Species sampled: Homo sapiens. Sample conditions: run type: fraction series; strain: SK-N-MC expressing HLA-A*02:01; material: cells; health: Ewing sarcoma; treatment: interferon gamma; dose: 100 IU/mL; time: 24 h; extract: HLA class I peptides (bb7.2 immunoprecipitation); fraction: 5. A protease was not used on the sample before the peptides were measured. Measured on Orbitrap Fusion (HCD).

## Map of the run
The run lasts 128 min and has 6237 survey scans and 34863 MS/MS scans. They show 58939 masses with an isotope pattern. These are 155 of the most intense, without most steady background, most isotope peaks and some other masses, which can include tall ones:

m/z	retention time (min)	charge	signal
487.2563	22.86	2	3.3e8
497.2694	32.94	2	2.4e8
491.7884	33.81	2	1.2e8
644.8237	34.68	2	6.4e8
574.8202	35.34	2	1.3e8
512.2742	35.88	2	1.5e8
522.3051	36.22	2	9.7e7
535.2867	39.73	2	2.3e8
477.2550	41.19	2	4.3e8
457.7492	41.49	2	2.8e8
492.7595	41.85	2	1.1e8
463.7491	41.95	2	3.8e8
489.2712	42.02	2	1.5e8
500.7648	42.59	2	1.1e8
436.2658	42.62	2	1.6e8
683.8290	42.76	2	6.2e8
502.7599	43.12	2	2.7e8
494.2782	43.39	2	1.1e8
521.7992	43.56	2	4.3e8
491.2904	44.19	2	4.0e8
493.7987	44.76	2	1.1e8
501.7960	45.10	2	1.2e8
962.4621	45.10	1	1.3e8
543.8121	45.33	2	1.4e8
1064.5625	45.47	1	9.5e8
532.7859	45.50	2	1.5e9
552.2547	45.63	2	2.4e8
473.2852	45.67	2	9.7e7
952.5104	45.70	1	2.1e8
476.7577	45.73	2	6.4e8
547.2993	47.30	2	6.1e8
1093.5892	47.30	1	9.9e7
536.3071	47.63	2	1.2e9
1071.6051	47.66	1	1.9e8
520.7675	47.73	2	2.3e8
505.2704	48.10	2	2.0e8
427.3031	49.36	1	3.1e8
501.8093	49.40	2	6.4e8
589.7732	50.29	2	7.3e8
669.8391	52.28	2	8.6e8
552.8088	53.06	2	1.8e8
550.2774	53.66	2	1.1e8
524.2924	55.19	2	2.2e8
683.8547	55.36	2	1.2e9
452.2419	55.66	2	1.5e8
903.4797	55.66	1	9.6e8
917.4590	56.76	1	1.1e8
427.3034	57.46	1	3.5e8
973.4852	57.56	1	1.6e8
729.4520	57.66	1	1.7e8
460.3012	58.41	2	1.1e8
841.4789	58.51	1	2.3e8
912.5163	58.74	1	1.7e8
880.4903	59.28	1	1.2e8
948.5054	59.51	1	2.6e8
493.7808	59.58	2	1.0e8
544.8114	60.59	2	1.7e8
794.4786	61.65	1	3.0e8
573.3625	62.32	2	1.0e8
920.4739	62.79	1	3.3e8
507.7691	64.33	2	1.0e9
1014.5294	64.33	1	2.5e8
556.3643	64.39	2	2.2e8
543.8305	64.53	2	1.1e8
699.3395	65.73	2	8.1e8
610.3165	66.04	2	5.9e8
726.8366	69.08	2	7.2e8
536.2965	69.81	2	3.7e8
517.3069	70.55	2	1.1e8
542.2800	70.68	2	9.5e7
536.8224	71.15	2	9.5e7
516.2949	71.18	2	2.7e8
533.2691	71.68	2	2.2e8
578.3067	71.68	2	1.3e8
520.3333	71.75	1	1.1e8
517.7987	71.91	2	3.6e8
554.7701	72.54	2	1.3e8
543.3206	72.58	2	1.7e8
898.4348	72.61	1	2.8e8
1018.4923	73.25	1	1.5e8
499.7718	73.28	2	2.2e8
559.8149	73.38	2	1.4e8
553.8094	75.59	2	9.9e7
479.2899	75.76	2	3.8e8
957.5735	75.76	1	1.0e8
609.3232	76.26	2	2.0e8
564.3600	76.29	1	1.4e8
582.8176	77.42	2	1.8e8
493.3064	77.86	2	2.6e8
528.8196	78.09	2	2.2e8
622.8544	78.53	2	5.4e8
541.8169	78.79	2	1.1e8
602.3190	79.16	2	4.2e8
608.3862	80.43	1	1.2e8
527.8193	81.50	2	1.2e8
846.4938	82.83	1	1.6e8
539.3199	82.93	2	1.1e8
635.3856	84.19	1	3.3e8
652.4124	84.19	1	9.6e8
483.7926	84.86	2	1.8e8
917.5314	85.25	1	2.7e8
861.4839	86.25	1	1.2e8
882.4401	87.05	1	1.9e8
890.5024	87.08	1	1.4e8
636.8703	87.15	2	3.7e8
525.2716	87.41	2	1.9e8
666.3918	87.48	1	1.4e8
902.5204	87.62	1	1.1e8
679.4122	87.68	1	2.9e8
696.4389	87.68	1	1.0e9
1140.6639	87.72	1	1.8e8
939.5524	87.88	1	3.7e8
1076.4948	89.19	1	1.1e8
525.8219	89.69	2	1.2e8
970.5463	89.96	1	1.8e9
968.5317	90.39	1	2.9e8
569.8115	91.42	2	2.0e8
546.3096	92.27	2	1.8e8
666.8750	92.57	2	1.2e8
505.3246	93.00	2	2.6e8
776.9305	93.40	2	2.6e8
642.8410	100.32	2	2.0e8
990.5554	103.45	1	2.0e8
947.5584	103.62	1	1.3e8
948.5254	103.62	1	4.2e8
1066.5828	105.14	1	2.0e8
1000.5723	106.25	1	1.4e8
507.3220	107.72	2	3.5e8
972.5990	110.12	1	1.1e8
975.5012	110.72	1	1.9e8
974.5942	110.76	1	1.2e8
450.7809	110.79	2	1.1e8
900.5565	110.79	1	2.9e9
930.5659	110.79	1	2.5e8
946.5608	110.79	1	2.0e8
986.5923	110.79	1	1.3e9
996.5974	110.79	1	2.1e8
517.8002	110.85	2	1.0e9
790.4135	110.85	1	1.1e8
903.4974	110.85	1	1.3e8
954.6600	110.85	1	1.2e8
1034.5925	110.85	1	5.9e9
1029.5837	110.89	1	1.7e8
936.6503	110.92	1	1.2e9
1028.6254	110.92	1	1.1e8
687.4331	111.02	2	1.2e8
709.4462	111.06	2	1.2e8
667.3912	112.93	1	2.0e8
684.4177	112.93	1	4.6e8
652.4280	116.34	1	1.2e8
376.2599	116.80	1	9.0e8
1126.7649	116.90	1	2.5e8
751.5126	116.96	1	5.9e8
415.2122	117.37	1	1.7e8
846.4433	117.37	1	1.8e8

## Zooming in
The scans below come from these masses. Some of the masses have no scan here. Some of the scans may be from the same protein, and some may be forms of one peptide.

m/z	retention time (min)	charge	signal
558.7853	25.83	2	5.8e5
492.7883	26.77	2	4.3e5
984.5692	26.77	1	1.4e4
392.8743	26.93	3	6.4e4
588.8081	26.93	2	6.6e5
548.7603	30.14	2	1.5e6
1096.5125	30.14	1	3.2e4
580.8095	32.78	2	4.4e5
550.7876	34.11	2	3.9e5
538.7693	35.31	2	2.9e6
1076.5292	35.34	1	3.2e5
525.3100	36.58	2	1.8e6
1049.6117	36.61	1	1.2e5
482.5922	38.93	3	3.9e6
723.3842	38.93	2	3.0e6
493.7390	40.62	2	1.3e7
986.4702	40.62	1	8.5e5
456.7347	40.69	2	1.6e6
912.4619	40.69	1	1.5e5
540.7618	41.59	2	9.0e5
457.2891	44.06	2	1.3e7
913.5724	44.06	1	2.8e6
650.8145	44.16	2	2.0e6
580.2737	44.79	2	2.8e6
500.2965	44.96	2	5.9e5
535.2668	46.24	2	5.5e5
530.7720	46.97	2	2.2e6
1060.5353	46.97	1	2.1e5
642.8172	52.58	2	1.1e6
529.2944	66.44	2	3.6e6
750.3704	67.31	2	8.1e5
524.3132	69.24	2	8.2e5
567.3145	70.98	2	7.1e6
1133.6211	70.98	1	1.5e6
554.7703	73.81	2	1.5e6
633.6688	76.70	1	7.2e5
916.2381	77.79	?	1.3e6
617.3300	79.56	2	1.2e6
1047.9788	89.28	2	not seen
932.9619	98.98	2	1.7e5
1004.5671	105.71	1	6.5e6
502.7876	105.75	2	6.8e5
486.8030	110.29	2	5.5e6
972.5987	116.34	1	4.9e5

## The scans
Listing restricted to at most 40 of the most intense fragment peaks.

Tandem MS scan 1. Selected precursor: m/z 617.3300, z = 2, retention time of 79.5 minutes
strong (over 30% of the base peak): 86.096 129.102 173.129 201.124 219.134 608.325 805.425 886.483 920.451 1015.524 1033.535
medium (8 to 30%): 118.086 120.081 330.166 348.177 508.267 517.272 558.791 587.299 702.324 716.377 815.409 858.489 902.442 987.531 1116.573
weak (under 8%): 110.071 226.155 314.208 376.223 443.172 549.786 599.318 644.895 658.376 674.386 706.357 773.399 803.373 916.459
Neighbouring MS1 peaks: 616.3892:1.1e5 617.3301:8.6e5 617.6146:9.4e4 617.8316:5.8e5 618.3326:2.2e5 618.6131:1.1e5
What each peak is: y1 = 118.086, y2 = 219.134, y3 = 348.177, y6 = 674.386, y7 = 805.425, y8 = 920.451, y9 = 1033.535, y9²⁺ = 517.272, b2 = 201.124, b3 = 314.208, b6 = 716.377, b7 = 773.399, b8 = 886.483, b9 = 1015.524, b9²⁺ = 508.267, b10 = 1116.573, b10²⁺ = 558.791, y3-H2O = 330.166, y8-H2O = 902.442, b10-H2O²⁺ = 549.786, a2 = 173.129, a8 = 858.489, a9 = 987.531, prec-H2O²⁺ = 608.325, L/I immonium = 86.096
Potential peptides: {"SLIDMRGIETV": "99%"}

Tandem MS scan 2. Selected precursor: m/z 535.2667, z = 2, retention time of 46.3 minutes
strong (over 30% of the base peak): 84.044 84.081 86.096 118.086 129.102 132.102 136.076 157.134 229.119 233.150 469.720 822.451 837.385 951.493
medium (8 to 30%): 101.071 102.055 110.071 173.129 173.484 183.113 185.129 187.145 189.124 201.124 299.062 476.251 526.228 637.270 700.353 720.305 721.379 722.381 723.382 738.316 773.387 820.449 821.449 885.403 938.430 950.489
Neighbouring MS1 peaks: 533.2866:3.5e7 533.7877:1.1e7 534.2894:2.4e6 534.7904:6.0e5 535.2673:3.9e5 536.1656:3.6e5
What each peak is: none made
Potential peptides: no confident match

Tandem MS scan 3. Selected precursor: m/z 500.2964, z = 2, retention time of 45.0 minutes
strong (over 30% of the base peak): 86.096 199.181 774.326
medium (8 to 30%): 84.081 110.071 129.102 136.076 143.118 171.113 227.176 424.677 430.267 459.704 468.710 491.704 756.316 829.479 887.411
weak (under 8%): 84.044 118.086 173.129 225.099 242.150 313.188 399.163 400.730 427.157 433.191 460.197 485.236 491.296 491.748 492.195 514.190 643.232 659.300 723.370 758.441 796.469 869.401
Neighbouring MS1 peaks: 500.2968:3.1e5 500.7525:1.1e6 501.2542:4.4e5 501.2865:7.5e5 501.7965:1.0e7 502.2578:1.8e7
What each peak is: y1 = 118.086, y4 = 430.267, y7 = 758.441, y8 = 829.479, b2 = 171.113, b3 = 242.150, a2 = 143.118, int. PSK = 313.188, Q-NH3 immonium = 84.044, K-NH3 immonium = 84.081, L/I immonium = 86.096
Potential peptides: {"GLASIQPSKV": "90%"}
Probable co-eluting peptide: LLDSSHSEL/2 at m/z 500.75, with b2 = 227.176, y4 = 485.236, y6 = 659.300, y7 = 774.326, b8 = 869.401, y8 = 887.411

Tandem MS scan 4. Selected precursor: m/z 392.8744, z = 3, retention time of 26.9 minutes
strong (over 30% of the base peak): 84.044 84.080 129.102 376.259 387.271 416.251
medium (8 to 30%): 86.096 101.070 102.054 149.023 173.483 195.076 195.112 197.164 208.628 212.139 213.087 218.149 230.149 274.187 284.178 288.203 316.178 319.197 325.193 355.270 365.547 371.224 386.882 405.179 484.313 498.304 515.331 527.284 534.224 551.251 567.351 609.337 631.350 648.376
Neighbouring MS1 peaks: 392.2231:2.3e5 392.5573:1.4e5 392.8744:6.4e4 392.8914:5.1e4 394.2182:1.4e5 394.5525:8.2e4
What each peak is: y2 = 288.203, y3 = 387.271, y4 = 515.331, b3 = 405.179, b4 = 534.224, y4-NH3 = 498.304, b2-CH4SO = 212.139, E-H2O immonium = 84.044, K-NH3 immonium = 84.080, L/I immonium = 86.096, Q immonium = 101.070, E immonium = 102.054
Potential peptides: {"KM[+15.9949]EEQQVRL": "99%"}
Probable co-eluting peptide: KLLEM[+15.9949]QPTKA/3 at m/z 392.22, with y2 = 218.149, y3 = 319.197, b3 = 355.270, y4 = 416.251, b4 = 484.313, b5 = 631.350

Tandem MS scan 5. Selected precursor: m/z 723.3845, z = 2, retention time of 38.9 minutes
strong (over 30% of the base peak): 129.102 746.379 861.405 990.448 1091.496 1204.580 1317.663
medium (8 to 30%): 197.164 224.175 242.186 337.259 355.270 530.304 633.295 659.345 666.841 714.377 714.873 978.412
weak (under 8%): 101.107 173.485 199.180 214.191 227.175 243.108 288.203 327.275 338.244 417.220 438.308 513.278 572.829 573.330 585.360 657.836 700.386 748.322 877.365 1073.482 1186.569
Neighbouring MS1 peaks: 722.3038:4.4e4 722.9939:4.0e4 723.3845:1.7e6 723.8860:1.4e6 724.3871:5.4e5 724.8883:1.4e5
What each peak is: y2 = 288.203, y4 = 530.304, y5 = 659.345, y6 = 746.379, y7 = 861.405, y8 = 990.448, y9 = 1091.496, y10 = 1204.580, y11 = 1317.663, b2 = 242.186, b3 = 355.270, b5 = 585.360, b6 = 700.386, b11²⁺ = 657.836, y4-NH3 = 513.278, y9-H2O = 1073.482, y10-H2O = 1186.569, b2-H2O = 224.175, b3-H2O = 337.259, b3-NH3 = 338.244, b4-H2O = 438.308, a1 = 101.107, a2 = 214.191, a3 = 327.275, prec-H2O²⁺ = 714.377, prec-NH3²⁺ = 714.873, int. LL-CO = 199.180, int. LL = 227.175, int. NQ = 243.108
Potential peptides: {"KLLTEDSENQRL": "99%"}

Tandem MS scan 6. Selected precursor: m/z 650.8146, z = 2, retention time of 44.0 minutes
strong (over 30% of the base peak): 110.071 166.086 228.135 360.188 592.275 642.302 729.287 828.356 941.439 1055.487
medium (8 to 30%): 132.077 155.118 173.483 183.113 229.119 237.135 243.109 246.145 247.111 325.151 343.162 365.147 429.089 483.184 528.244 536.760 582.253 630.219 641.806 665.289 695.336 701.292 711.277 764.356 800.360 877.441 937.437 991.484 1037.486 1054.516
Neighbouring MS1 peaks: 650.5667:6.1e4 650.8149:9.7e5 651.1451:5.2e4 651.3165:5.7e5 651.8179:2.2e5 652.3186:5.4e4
What each peak is: y2 = 246.145, y3 = 360.188, y9 = 1054.516, b2 = 247.111, b6 = 729.287, b6²⁺ = 365.147, b7 = 828.356, b8 = 941.439, b9 = 1055.487, b9²⁺ = 528.244, b10²⁺ = 592.275, y2-H2O = 228.135, y2-NH3 = 229.119, y3-NH3 = 343.162, b2-CH4SO = 183.113, b6-CH4SO = 665.289, b6-H2O = 711.277, b7-CH4SO = 764.356, b8-CH4SO = 877.441, b9-CH4SO = 991.484, a6 = 701.292, a7 = 800.360, prec-H2O²⁺ = 641.806, prec-NH3²⁺ = 642.302, int. HV = 237.135, int. NQ = 243.109, int. DETH = 483.184, H immonium = 110.071
Potential peptides: {"VM[+15.9949]DETHVINQV": "99%"}

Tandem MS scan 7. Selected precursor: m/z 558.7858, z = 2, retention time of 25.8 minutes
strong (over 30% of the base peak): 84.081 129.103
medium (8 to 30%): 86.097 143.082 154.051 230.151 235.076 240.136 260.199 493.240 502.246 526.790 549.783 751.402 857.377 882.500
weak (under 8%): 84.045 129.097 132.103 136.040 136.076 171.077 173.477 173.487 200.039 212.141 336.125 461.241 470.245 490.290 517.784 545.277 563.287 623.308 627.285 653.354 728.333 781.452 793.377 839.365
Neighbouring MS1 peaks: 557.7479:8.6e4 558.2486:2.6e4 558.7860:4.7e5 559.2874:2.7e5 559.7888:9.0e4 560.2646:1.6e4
What each peak is: y1 = 132.103, y2 = 260.199, y4 = 490.290, y5 = 653.354, y6 = 781.452, y7 = 882.500, b2 = 235.076, b3 = 336.125, b5 = 627.285, b6 = 728.333, b7 = 857.377, b8²⁺ = 493.240, b2-CH4SO = 171.077, b5-CH4SO = 563.287, b7-CH4SO = 793.377, b7-H2O = 839.365, prec-CH4SO²⁺ = 526.790, prec-H2O²⁺ = 549.783, E-H2O immonium = 84.045, K-NH3 immonium = 84.081, L/I immonium = 86.097, Y immonium = 136.076
Potential peptides: {"SM[+15.9949]TKYTEKL": "99%"}

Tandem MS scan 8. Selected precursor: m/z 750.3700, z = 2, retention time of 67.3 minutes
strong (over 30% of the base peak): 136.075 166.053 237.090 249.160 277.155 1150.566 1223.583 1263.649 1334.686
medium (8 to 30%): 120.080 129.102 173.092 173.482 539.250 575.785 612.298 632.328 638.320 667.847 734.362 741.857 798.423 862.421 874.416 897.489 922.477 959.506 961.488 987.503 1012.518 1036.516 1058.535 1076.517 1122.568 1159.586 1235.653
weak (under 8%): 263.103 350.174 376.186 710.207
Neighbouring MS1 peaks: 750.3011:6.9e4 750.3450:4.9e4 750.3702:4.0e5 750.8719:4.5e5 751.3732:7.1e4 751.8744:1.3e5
What each peak is: y1 = 166.053, y2 = 237.090, y3 = 350.174, y6 = 734.362, y7 = 862.421, y8 = 961.488, y9 = 1076.517, y10 = 1223.583, y10²⁺ = 612.298, b2 = 277.155, b4 = 539.250, b5 = 638.320, b7 = 922.477, b8 = 1036.516, b9 = 1150.566, b9²⁺ = 575.785, b10 = 1263.649, b10²⁺ = 632.328, b11 = 1334.686, b11²⁺ = 667.847, y2-CH4SO = 173.092, y7-CH4SO = 798.423, y8-CH4SO = 897.489, y9-CH4SO = 1012.518, y10-CH4SO = 1159.586, a2 = 249.160, a9 = 1122.568, a10 = 1235.653, prec-NH3²⁺ = 741.857, int. FD = 263.103, int. LFD = 376.186, F immonium = 120.080, Y immonium = 136.075
Potential peptides: {"YLFDVQRNNIAM[+15.9949]": "99%"}

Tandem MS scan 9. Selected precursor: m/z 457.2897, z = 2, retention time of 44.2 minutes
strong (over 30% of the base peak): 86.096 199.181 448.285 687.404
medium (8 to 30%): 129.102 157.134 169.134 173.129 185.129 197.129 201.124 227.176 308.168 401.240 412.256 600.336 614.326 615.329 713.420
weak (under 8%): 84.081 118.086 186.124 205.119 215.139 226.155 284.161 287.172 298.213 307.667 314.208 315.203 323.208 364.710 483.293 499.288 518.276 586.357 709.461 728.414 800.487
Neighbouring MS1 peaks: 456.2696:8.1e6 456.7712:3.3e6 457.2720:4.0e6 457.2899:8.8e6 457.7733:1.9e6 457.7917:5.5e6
What each peak is: y1 = 118.086, y2 = 205.119, y4 = 401.240, y6 = 586.357, y7 = 687.404, y8 = 800.487, b2 = 227.176, b7 = 709.461, a2 = 199.181, prec-H2O²⁺ = 448.285, int. PV-CO = 169.134, int. GK = 186.124, int. PV = 197.129, int. LT = 215.139, int. KP = 226.155, int. PVS = 284.161, int. TGK = 287.172, int. KPVS = 412.256, K-NH3 immonium = 84.081, L/I immonium = 86.096
Potential peptides: {"ILTGKPVSV": "99%"}

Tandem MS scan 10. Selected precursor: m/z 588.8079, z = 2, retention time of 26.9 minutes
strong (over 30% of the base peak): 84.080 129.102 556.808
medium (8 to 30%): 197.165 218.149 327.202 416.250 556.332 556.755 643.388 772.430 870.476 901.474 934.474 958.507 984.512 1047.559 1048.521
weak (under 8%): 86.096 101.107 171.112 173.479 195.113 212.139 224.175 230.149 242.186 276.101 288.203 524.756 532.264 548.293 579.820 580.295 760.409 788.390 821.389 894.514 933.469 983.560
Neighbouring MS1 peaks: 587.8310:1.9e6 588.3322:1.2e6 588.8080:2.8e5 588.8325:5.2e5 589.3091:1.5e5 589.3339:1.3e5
What each peak is: y2 = 288.203, y5 = 643.388, y6 = 772.430, y7 = 901.474, y8²⁺ = 524.756, y8-CH4SO = 984.512, b2-CH4SO = 212.139, a1 = 101.107, prec-CH4SO²⁺ = 556.808, prec-NH3²⁺ = 580.295, K-NH3 immonium = 84.080, L/I immonium = 86.096
Potential peptides: {"KM[+15.9949]EEQQVRL": "99%"}

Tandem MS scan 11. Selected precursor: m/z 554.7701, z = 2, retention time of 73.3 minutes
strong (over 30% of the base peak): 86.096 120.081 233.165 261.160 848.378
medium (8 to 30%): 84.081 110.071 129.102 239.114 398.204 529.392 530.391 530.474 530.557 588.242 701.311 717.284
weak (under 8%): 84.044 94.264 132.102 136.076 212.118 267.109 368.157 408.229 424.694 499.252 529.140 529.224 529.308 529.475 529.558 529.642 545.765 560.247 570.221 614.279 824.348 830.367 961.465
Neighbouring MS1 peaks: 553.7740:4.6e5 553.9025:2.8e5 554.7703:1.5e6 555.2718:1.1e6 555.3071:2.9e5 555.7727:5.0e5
What each peak is: y1 = 132.102, y3 = 398.204, y4 = 499.252, y5 = 614.279, y6 = 701.311, y8 = 961.465, b2 = 261.160, b3 = 408.229, a2 = 233.165, prec-H2O²⁺ = 545.765, int. TH = 239.114, int. HE = 267.109, int. THE = 368.157, E-H2O immonium = 84.044, L/I immonium = 86.096, H immonium = 110.071, F immonium = 120.081
Potential peptides: {"FIFSDTHEL": "99%"}

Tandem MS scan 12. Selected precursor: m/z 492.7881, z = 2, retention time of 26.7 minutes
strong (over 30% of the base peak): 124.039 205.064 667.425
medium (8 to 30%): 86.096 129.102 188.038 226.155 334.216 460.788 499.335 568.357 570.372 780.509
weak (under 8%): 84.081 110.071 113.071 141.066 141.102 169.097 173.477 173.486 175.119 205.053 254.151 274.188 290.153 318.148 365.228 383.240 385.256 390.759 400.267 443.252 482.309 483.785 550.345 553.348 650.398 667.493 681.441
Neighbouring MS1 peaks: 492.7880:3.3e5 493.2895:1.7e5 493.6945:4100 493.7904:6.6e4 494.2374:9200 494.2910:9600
What each peak is: y2 = 274.188, y4 = 499.335, y5 = 570.372, y6 = 667.425, y6²⁺ = 334.216, y7 = 780.509, y7²⁺ = 390.759, b2 = 205.064, b3 = 318.148, y3-NH3 = 385.256, y4-NH3 = 482.309, y5-NH3 = 553.348, y6-NH3 = 650.398, b2-CH4SO = 141.066, b3-CH4SO = 254.151, a3 = 290.153, prec-CH4SO²⁺ = 460.788, prec-H2O²⁺ = 483.785, int. PA-CO = 141.102, int. PA = 169.097, int. PK = 226.155, int. PAPKR = 550.345, K-NH3 immonium = 84.081, L/I immonium = 86.096
Potential peptides: {"GM[+15.9949]IPAPKRV": "98%"}

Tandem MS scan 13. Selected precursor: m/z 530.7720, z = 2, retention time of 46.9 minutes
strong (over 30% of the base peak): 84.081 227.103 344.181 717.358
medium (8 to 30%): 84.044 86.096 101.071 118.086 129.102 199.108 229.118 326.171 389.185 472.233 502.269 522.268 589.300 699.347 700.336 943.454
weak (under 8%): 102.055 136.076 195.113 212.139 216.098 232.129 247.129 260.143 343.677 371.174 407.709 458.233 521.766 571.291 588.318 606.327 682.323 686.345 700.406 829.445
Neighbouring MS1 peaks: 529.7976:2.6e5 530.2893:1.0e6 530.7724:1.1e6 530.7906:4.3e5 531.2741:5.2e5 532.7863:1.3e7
What each peak is: y1 = 118.086, y2 = 247.129, y3 = 344.181, b2 = 260.143, b3 = 389.185, b4 = 502.269, b5 = 589.300, b6 = 717.358, b7²⁺ = 407.709, b8 = 943.454, y2-H2O = 229.118, y3-H2O = 326.171, b3-H2O = 371.174, b5-H2O = 571.291, b6-H2O = 699.347, b6-NH3 = 700.336, prec-H2O²⁺ = 521.766, int. PE-CO = 199.108, int. SQ = 216.098, int. PE = 227.103, E-H2O immonium = 84.044, K-NH3 immonium = 84.081, L/I immonium = 86.096, Q immonium = 101.071, E immonium = 102.055
Potential peptides: {"KMELSQPEV": "99%"}

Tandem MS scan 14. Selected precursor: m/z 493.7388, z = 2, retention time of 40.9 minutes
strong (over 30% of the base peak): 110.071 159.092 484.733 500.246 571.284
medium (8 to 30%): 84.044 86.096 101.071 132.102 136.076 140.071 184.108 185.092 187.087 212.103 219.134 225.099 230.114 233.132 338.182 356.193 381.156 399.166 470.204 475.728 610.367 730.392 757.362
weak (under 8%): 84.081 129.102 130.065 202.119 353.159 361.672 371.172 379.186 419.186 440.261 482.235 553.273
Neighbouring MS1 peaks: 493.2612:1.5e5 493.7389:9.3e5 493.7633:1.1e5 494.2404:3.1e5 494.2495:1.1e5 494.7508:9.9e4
What each peak is: y1 = 132.102, y2 = 219.134, y3 = 356.193, y5 = 500.246, y6 = 571.284, y7 = 757.362, y7²⁺ = 379.186, b2 = 230.114, y3-H2O = 338.182, y5-H2O = 482.235, y6-H2O = 553.273, b2-H2O = 212.103, b3-NH3 = 399.166, b4-NH3 = 470.204, b8-H2O²⁺ = 419.186, a1 = 101.071, a2 = 202.119, prec-H2O²⁺ = 484.733, int. SH = 225.099, int. AGSH = 353.159, Q-NH3 immonium = 84.044, L/I immonium = 86.096, H immonium = 110.071, W immonium = 159.092
Potential peptides: {"QTWAGSHSL": "99%"}

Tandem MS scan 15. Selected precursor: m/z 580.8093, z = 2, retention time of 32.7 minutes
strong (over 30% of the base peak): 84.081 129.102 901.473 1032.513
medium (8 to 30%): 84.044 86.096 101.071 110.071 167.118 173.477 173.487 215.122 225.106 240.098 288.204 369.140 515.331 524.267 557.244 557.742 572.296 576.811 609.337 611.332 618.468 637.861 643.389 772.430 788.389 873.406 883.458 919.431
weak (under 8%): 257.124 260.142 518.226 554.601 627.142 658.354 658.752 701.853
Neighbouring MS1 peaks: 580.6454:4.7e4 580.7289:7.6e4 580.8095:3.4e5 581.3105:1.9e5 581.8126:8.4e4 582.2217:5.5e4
Relative to scan 10, the neutral mass is about 16.00 Da lighter. The peaks in common include scan 10's y2, y5, y6 and y7.
What each peak is: y2 = 288.204, y4 = 515.331, y5 = 643.389, y6 = 772.430, y7 = 901.473, y8 = 1032.513, b2 = 260.142, b4 = 518.226, b7 = 873.406, y7-H2O = 883.458, prec-NH3²⁺ = 572.296, E-H2O immonium = 84.044, K-NH3 immonium = 84.081, L/I immonium = 86.096, Q immonium = 101.071
Potential peptides: {"KMEEQQVRL": "99%"}

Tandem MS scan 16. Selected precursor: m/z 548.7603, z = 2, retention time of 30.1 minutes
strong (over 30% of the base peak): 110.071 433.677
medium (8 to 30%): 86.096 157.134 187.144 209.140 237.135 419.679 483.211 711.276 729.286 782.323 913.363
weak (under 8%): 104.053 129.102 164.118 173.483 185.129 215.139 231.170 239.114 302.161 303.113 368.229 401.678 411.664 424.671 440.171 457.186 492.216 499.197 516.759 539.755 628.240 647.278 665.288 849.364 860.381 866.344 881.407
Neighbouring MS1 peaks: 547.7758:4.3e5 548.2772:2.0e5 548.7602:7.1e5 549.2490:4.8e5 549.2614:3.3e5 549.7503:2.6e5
What each peak is: y2 = 231.170, y3 = 368.229, y7 = 860.381, b2 = 237.135, b4 = 499.197, b5 = 628.240, b6 = 729.286, b7 = 866.344, b7²⁺ = 433.677, b8²⁺ = 483.211, b6-CH4SO = 665.288, b6-H2O = 711.276, b7-H2O²⁺ = 424.671, a2 = 209.140, prec-CH4SO²⁺ = 516.759, prec-H2O²⁺ = 539.755, int. TH = 239.114, L/I immonium = 86.096, M immonium = 104.053, H immonium = 110.071
Potential peptides: {"HVM[+15.9949]DETHVI": "99%"}

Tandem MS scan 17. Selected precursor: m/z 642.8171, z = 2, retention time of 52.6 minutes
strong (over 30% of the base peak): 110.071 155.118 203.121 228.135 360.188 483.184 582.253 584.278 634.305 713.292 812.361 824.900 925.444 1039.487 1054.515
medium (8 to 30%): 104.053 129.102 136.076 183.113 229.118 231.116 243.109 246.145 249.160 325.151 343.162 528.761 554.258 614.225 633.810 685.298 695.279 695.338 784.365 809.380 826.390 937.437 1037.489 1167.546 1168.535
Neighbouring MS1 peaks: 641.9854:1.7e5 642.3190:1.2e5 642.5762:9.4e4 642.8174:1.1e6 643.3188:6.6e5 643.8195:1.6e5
Against scan 6, this peptide measures about 16.00 Da lighter. Recurring here: that scan's y2, y3 and y9. Moved by the same mass: that scan's b2 to 231.116, b6 to 713.292, b7 to 812.361, b8 to 925.444, b9 to 1039.487.
What each peak is: y2 = 246.145, y3 = 360.188, y9 = 1054.515, b2 = 231.116, b6 = 713.292, b7 = 812.361, b8 = 925.444, b9 = 1039.487, b10 = 1167.546, b10²⁺ = 584.278, y2-H2O = 228.135, y2-NH3 = 229.118, y3-NH3 = 343.162, y9-NH3 = 1037.489, y10-NH3 = 1168.535, b6-H2O = 695.279, a2 = 203.121, a6 = 685.298, a7 = 784.365, prec-H2O²⁺ = 633.810, prec-NH3²⁺ = 634.305, int. NQ = 243.109, int. DETH = 483.184, M immonium = 104.053, H immonium = 110.071
Potential peptides: {"VMDETHVINQV": "99%"}

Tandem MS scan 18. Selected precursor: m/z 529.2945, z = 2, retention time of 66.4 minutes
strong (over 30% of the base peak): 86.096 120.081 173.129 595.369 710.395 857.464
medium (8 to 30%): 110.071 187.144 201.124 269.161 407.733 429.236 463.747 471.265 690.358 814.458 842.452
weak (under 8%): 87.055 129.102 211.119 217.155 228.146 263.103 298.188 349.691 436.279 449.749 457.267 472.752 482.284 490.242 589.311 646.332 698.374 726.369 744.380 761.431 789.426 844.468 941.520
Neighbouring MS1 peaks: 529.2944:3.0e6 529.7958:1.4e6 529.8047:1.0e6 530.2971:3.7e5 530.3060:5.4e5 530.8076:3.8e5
What each peak is: y2 = 269.161, y5 = 595.369, y5²⁺ = 298.188, y6 = 710.395, y7 = 857.464, y7²⁺ = 429.236, b2 = 201.124, b6 = 690.358, b7 = 789.426, b8²⁺ = 463.747, a2 = 173.129, a7 = 761.431, int. AR = 228.146, int. FD = 263.103, int. FDAR = 490.242, L/I immonium = 86.096, H immonium = 110.071, F immonium = 120.081
Potential peptides: {"SLFDARVHL": "99%"}

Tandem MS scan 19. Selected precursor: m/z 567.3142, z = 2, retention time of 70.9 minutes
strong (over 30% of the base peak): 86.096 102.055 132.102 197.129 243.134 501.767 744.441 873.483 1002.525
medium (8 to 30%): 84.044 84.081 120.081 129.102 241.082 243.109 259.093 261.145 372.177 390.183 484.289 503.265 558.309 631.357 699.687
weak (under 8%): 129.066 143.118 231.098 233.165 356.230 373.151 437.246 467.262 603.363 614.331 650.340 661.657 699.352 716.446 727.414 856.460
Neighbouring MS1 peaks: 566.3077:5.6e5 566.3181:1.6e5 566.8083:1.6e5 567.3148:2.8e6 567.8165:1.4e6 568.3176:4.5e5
What each peak is: y1 = 132.102, y2 = 261.145, y3 = 390.183, y5 = 650.340, b3 = 356.230, b4 = 484.289, b5 = 631.357, b6 = 744.441, b7 = 873.483, b7²⁺ = 437.246, b8 = 1002.525, b8²⁺ = 501.767, y2-H2O = 243.134, y3-H2O = 372.177, b4-NH3 = 467.262, b5-NH3 = 614.331, b6-NH3 = 727.414, b7-NH3 = 856.460, a5 = 603.363, a6 = 716.446, prec-H2O²⁺ = 558.309, int. EE-CO = 231.098, int. EE-H2O = 241.082, int. NQ = 243.109, int. EE = 259.093, int. INQF = 503.265, E-H2O immonium = 84.044, K-NH3 immonium = 84.081, L/I immonium = 86.096, E immonium = 102.055, F immonium = 120.081
Potential peptides: {"KINQFIEEI": "98%"}

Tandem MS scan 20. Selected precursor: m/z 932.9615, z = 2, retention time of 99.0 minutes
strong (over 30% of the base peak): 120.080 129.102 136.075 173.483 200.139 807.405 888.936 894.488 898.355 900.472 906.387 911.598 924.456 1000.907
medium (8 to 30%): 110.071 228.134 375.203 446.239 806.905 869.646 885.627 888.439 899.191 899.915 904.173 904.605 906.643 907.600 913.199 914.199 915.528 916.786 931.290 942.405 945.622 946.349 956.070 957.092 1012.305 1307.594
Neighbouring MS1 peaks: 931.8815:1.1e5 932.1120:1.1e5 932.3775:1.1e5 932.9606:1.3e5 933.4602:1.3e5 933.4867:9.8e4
What each peak is: none made
Potential peptides: unidentified

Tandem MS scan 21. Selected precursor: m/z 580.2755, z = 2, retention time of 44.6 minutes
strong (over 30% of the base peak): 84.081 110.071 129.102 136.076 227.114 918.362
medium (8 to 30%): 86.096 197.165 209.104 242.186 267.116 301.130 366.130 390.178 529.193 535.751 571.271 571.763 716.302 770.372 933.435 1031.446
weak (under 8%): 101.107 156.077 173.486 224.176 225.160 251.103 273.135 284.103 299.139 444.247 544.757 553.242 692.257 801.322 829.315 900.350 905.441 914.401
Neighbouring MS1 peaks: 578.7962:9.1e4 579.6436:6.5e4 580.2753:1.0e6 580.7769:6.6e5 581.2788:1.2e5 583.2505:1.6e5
What each peak is: y2 = 227.114, y3 = 390.178, y4 = 553.242, y5 = 716.302, y7 = 918.362, y8 = 1031.446, b2 = 242.186, b4 = 444.247, b6 = 770.372, b7 = 933.435, b8²⁺ = 535.751, y2-H2O = 209.104, y7-H2O = 900.350, b2-H2O = 224.176, b2-NH3 = 225.160, a1 = 101.107, a7 = 905.441, prec-H2O²⁺ = 571.271, prec-NH3²⁺ = 571.763, int. YH-CO = 273.135, int. YH = 301.130, int. SDY = 366.130, int. SDYY = 529.193, K-NH3 immonium = 84.081, L/I immonium = 86.096, H immonium = 110.071, Y immonium = 136.076
Potential peptides: {"KLSDYYYHA": "99%"}

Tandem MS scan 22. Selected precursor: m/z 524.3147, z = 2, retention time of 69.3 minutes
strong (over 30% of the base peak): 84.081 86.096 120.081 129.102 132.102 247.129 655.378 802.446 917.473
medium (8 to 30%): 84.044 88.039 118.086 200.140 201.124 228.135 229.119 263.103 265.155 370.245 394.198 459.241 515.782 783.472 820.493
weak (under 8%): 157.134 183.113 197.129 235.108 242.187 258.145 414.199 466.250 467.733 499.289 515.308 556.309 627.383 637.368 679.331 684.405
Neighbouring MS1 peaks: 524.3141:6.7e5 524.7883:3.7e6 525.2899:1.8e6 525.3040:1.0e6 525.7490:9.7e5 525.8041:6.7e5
What each peak is: none made
Potential peptides: unassigned
Several fragments fit a peptide of similar m/z: KIQEGVFDI/2 at m/z 524.79, with y1 = 132.102, b2 = 242.187, y2 = 247.129, b3 = 370.245, y3 = 394.198, b4 = 499.289, b5 = 556.309, b6 = 655.378, y6 = 679.331, b7 = 802.446, b8 = 917.473

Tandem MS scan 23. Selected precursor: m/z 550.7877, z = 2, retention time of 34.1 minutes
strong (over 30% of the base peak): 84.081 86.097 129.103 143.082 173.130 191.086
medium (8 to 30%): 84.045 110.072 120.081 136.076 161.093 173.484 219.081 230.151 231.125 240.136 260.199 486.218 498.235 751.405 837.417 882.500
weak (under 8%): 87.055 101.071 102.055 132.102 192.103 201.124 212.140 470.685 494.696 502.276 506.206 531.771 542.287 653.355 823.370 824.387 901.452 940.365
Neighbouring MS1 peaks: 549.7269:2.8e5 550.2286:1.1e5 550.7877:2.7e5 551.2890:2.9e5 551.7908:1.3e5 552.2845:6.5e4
Compared with scan 7, the neutral mass is about 16.00 Da lighter. The peaks in common include scan 7's y1, y2, y5 and y7. Moved by the same mass: scan 7's b2 to 219.081.
What each peak is: y1 = 132.102, y2 = 260.199, y5 = 653.355, y7 = 882.500, b2 = 219.081, b7-H2O = 823.370, a2 = 191.086, E-H2O immonium = 84.045, K-NH3 immonium = 84.081, L/I immonium = 86.097, E immonium = 102.055, Y immonium = 136.076
Potential peptides: {"SMTKYTEKL": "99%"}

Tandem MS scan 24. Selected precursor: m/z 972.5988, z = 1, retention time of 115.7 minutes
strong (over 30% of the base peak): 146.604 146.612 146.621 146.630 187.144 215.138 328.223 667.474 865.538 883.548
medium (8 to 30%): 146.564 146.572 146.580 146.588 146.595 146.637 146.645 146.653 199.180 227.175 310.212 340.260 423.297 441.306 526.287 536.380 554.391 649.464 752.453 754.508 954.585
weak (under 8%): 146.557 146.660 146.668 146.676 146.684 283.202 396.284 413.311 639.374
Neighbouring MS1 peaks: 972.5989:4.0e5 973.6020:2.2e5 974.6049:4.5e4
What each peak is: b2 = 215.138, b3 = 328.223, b4 = 441.306, b5 = 554.391, b6 = 667.474, b7 = 754.508, b8 = 883.548, b4-H2O = 423.297, b5-H2O = 536.380, b6-H2O = 649.464, b8-H2O = 865.538, a2 = 187.144, a4 = 413.311, prec-H2O = 954.585, int. LL-CO = 199.180, int. LL = 227.175, int. LLL = 340.260
Potential peptides: {"TLLLLLSEA": "99%"}

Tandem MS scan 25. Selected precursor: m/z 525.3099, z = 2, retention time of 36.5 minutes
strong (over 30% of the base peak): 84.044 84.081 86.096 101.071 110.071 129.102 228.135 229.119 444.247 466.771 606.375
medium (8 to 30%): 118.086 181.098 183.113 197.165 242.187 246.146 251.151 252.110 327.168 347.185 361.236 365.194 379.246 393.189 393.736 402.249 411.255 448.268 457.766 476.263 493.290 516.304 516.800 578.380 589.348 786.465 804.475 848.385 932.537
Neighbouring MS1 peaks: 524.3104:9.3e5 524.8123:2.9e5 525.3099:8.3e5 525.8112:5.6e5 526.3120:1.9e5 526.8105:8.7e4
What each peak is: y1 = 118.086, y2 = 246.146, y4 = 444.247, b2 = 242.187, b3 = 379.246, b4 = 493.290, b5 = 606.375, b7 = 804.475, b8 = 932.537, b8²⁺ = 466.771, y2-H2O = 228.135, y2-NH3 = 229.119, b3-H2O = 361.236, b4-NH3 = 476.263, b5-NH3 = 589.348, b7-H2O = 786.465, b7-H2O²⁺ = 393.736, b8-H2O²⁺ = 457.766, a5 = 578.380, prec-H2O²⁺ = 516.304, prec-NH3²⁺ = 516.800, int. LH = 251.151, int. HN = 252.110, int. PTQ = 327.168, int. LHN = 365.194, Q-NH3 immonium = 84.044, K-NH3 immonium = 84.081, L/I immonium = 86.096, Q immonium = 101.071, H immonium = 110.071
Potential peptides: {"KLHNLPTQV": "99%"}

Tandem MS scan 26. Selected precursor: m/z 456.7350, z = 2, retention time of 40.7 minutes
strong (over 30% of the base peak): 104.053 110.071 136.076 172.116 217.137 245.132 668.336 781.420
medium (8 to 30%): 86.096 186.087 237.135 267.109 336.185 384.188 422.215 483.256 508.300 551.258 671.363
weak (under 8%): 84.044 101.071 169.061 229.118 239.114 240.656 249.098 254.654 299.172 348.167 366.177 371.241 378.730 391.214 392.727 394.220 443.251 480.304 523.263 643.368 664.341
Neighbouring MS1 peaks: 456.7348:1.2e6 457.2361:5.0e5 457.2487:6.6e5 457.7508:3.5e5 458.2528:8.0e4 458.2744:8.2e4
What each peak is: y3 = 384.188, y4 = 483.256, y6 = 668.336, y7 = 781.420, y7²⁺ = 391.214, b2 = 245.132, y2-H2O = 229.118, y3-H2O = 366.177, a2 = 217.137, int. GQ = 186.087, int. VH = 237.135, int. HE-CO = 239.114, int. HE-H2O = 249.098, int. HE = 267.109, int. LGQ = 299.172, int. GQVH = 422.215, E-H2O immonium = 84.044, L/I immonium = 86.096, Q immonium = 101.071, M immonium = 104.053, H immonium = 110.071
Potential peptides: {"MLGQVHEV": "99%"}

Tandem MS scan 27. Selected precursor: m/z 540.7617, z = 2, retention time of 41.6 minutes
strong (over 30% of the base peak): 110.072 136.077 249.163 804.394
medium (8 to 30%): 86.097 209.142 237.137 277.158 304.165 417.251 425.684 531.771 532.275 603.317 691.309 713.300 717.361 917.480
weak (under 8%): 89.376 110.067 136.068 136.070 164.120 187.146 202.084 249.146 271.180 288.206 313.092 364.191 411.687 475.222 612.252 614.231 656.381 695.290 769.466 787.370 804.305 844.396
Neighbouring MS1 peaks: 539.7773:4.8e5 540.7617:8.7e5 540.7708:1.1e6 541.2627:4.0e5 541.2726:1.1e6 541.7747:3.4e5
Compared with scan 16, the neutral mass is about 16.00 Da lighter. Shared peaks include that scan's b2. Moved by the same mass, divided by the ion's charge: scan 16's b5 to 612.252, b6 to 713.300, b7²⁺ to 425.684, b8²⁺ to 475.222, y7 to 844.396.
What each peak is: y7 = 844.396, b2 = 237.137, b5 = 612.252, b6 = 713.300, b7²⁺ = 425.684, b8²⁺ = 475.222, b6-H2O = 695.290, a2 = 209.142, L/I immonium = 86.097, H immonium = 110.072
Potential peptides: {"HVMDETHVI": "99%"}
Probable co-eluting peptide: YLSNADERL/2 at m/z 540.77, with b2 = 277.158, y2 = 288.206, b3 = 364.191, y3 = 417.251, y4 = 532.275, y5 = 603.317, y6 = 717.361, y7 = 804.394, y8 = 917.480

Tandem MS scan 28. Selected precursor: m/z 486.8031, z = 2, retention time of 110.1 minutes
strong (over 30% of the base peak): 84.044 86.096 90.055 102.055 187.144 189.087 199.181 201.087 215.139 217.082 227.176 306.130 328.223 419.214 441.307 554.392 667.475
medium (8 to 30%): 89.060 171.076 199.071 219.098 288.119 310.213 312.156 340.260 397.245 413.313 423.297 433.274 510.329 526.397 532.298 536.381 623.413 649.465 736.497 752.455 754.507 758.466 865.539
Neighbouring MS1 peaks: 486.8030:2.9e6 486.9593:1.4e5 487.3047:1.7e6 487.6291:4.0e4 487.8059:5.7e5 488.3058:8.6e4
Same neutral mass as scan 24, at another charge, but 6 min earlier. Shared peaks include scan 24's b2, b3, b4, b5, b6 and b7.
What each peak is: y1 = 90.055, y2 = 219.098, y3 = 306.130, y4 = 419.214, y5 = 532.298, y7 = 758.466, b2 = 215.139, b3 = 328.223, b4 = 441.307, b5 = 554.392, b6 = 667.475, b7 = 754.507, y2-H2O = 201.087, y3-H2O = 288.119, b3-H2O = 310.213, b4-H2O = 423.297, b5-H2O = 536.381, b6-H2O = 649.465, b7-H2O = 736.497, b8-H2O = 865.539, a2 = 187.144, a4 = 413.313, a5 = 526.397, int. SE-CO = 189.087, int. SE-H2O = 199.071, int. LL-CO = 199.181, int. SE = 217.082, int. LL = 227.176, int. LLL = 340.260, E-H2O immonium = 84.044, L/I immonium = 86.096, E immonium = 102.055
Potential peptides: {"TLLLLLSEA": "99%"}

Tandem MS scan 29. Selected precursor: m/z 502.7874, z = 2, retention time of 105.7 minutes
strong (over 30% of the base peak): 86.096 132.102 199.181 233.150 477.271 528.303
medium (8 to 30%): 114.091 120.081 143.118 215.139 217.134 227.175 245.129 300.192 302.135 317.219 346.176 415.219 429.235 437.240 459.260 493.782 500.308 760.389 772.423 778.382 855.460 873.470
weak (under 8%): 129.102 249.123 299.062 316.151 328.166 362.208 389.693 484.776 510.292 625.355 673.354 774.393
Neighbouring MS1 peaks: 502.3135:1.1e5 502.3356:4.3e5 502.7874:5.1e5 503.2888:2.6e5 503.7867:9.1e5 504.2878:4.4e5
What each peak is: y1 = 132.102, y2 = 233.150, y4 = 477.271, b2 = 227.175, b4 = 429.235, b5 = 528.303, b6 = 625.355, b7 = 772.423, b8 = 873.470, y1-H2O = 114.091, y2-H2O = 215.139, y3-H2O = 362.208, y4-H2O = 459.260, y6-H2O = 673.354, y7-H2O = 760.389, b5-H2O = 510.292, b8-H2O = 855.460, a2 = 199.181, a5 = 500.308, prec-H2O²⁺ = 493.782, int. PF-CO = 217.134, int. PF = 245.129, int. FT = 249.123, int. SDV = 302.135, int. LSD = 316.151, int. PFT-H2O = 328.166, int. PFT = 346.176, int. LSDV = 415.219, L/I immonium = 86.096, F immonium = 120.081
Potential peptides: {"LLSDVPFTL": "85%", "VDSLLPFTL": "15%"}

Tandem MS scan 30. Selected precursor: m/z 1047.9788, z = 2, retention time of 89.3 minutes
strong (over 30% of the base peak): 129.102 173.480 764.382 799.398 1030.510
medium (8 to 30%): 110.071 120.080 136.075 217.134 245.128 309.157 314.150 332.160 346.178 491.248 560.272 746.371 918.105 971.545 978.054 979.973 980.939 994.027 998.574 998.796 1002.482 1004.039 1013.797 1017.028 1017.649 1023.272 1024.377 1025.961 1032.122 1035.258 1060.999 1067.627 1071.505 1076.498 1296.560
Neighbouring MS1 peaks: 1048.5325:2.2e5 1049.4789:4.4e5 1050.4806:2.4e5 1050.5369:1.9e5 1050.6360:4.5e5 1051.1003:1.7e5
What each peak is: none made
Potential peptides: no peptide assigned

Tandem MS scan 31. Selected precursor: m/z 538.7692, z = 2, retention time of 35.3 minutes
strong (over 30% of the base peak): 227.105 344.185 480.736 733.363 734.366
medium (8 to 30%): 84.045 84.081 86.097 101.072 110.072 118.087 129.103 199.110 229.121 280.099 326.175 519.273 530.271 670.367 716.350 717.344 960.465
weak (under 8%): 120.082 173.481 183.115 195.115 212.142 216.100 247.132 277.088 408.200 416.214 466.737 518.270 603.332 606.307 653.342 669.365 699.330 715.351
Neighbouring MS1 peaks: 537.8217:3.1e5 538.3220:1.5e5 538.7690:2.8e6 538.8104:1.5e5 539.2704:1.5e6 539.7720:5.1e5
Relative to scan 13, the neutral mass is about 15.99 Da heavier. Recurring here: that scan's y1, y2 and y3. Moved by the same mass: that scan's b4 to 518.270, b6 to 733.363.
What each peak is: y1 = 118.087, y2 = 247.132, y3 = 344.185, b4 = 518.270, b6 = 733.363, y2-H2O = 229.121, y3-H2O = 326.175, b2-CH4SO = 212.142, b6-CH4SO = 669.365, b6-H2O = 715.351, E-H2O immonium = 84.045, K-NH3 immonium = 84.081, L/I immonium = 86.097, Q immonium = 101.072
Potential peptides: {"KM[+15.9949]ELSQPEV": "99%"}

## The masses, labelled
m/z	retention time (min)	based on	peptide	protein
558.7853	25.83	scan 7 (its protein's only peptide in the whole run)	SM[+15.9949]TKYTEKL	CEP41 (rests on one peptide)
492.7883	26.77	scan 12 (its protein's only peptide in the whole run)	GM[+15.9949]IPAPKRV	SUGP2 (rests on one peptide)
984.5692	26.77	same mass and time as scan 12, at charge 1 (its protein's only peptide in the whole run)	GM[+15.9949]IPAPKRV	SUGP2 (rests on one peptide)
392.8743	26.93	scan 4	KM[+15.9949]EEQQVRL	SMC6
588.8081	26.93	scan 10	KM[+15.9949]EEQQVRL	SMC6
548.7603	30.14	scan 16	HVM[+15.9949]DETHVI	ACTR6
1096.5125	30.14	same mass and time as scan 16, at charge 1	HVM[+15.9949]DETHVI	ACTR6
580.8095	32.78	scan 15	KMEEQQVRL	SMC6
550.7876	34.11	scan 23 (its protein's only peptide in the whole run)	SMTKYTEKL	CEP41 (rests on one peptide)
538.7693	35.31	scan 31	KM[+15.9949]ELSQPEV	PARP4
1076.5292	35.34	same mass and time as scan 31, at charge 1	KM[+15.9949]ELSQPEV	PARP4
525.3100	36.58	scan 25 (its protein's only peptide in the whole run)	KLHNLPTQV	BLTP3A (rests on one peptide)
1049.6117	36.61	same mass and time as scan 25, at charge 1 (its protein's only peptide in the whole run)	KLHNLPTQV	BLTP3A (rests on one peptide)
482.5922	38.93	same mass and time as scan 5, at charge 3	KLLTEDSENQRL	E2F3
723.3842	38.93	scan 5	KLLTEDSENQRL	E2F3
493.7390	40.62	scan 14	QTWAGSHSL	HLA-E
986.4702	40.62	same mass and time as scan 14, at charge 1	QTWAGSHSL	HLA-E
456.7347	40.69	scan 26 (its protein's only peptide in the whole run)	MLGQVHEV	COL18A1 (rests on one peptide)
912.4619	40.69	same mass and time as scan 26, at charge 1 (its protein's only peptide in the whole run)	MLGQVHEV	COL18A1 (rests on one peptide)
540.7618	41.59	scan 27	HVMDETHVI	ACTR6
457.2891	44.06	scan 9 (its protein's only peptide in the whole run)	ILTGKPVSV	TMEM132B (rests on one peptide)
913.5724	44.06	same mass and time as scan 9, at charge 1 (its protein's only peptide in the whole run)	ILTGKPVSV	TMEM132B (rests on one peptide)
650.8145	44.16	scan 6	VM[+15.9949]DETHVINQV	ACTR6
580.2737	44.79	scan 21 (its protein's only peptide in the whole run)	KLSDYYYHA	OSBPL5 (or a close relative) (rests on one peptide)
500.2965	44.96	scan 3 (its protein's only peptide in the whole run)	GLASIQPSKV	ZNF598 (rests on one peptide)
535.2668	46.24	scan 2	unknown	-
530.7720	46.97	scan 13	KMELSQPEV	PARP4
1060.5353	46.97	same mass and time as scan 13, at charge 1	KMELSQPEV	PARP4
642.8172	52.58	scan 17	VMDETHVINQV	ACTR6
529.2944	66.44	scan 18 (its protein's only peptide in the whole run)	SLFDARVHL	MRPS2 (rests on one peptide)
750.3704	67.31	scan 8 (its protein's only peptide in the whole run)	YLFDVQRNNIAM[+15.9949]	ATP5PB (rests on one peptide)
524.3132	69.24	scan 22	unknown	-
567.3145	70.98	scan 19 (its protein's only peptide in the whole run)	KINQFIEEI	IFT74 (rests on one peptide)
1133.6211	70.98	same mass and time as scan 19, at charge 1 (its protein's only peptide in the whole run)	KINQFIEEI	IFT74 (rests on one peptide)
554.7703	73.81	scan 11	FIFSDTHEL	PARP4
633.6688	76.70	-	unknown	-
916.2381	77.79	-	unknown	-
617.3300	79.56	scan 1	SLIDMRGIETV	SMC6
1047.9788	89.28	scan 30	unknown	-
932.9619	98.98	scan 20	unknown	-
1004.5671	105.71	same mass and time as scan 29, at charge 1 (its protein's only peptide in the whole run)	LLSDVPFTL	UMAD1 (rests on one peptide)
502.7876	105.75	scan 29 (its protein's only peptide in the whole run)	LLSDVPFTL	UMAD1 (rests on one peptide)
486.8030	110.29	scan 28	TLLLLLSEA	HLA-E
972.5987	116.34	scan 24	TLLLLLSEA	HLA-E

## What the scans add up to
- Scans 1, 4, 10 and 15: 2 peptides of Structural maintenance of chromosomes protein 6 (SMC6, Q96SB8). These scans cover residues 310-318 and 601-611 of its 1091 residues.
- Scans 6, 16, 17 and 27: 2 peptides of Actin-related protein 6 (ACTR6, Q9GZN1). These scans cover residues 194-205 of its 396 residues.
- Scans 11, 13 and 31: 2 peptides of Protein mono-ADP-ribosyltransferase PARP4 (PARP4, Q9UKK3). These scans cover residues 797-805 and 1249-1257 of its 1724 residues.
- Scans 14, 24 and 28: 2 peptides of HLA class I histocompatibility antigen, alpha chain E (HLA-E, P13747). These scans cover residues 5-13 and 18-26 of its 358 residues.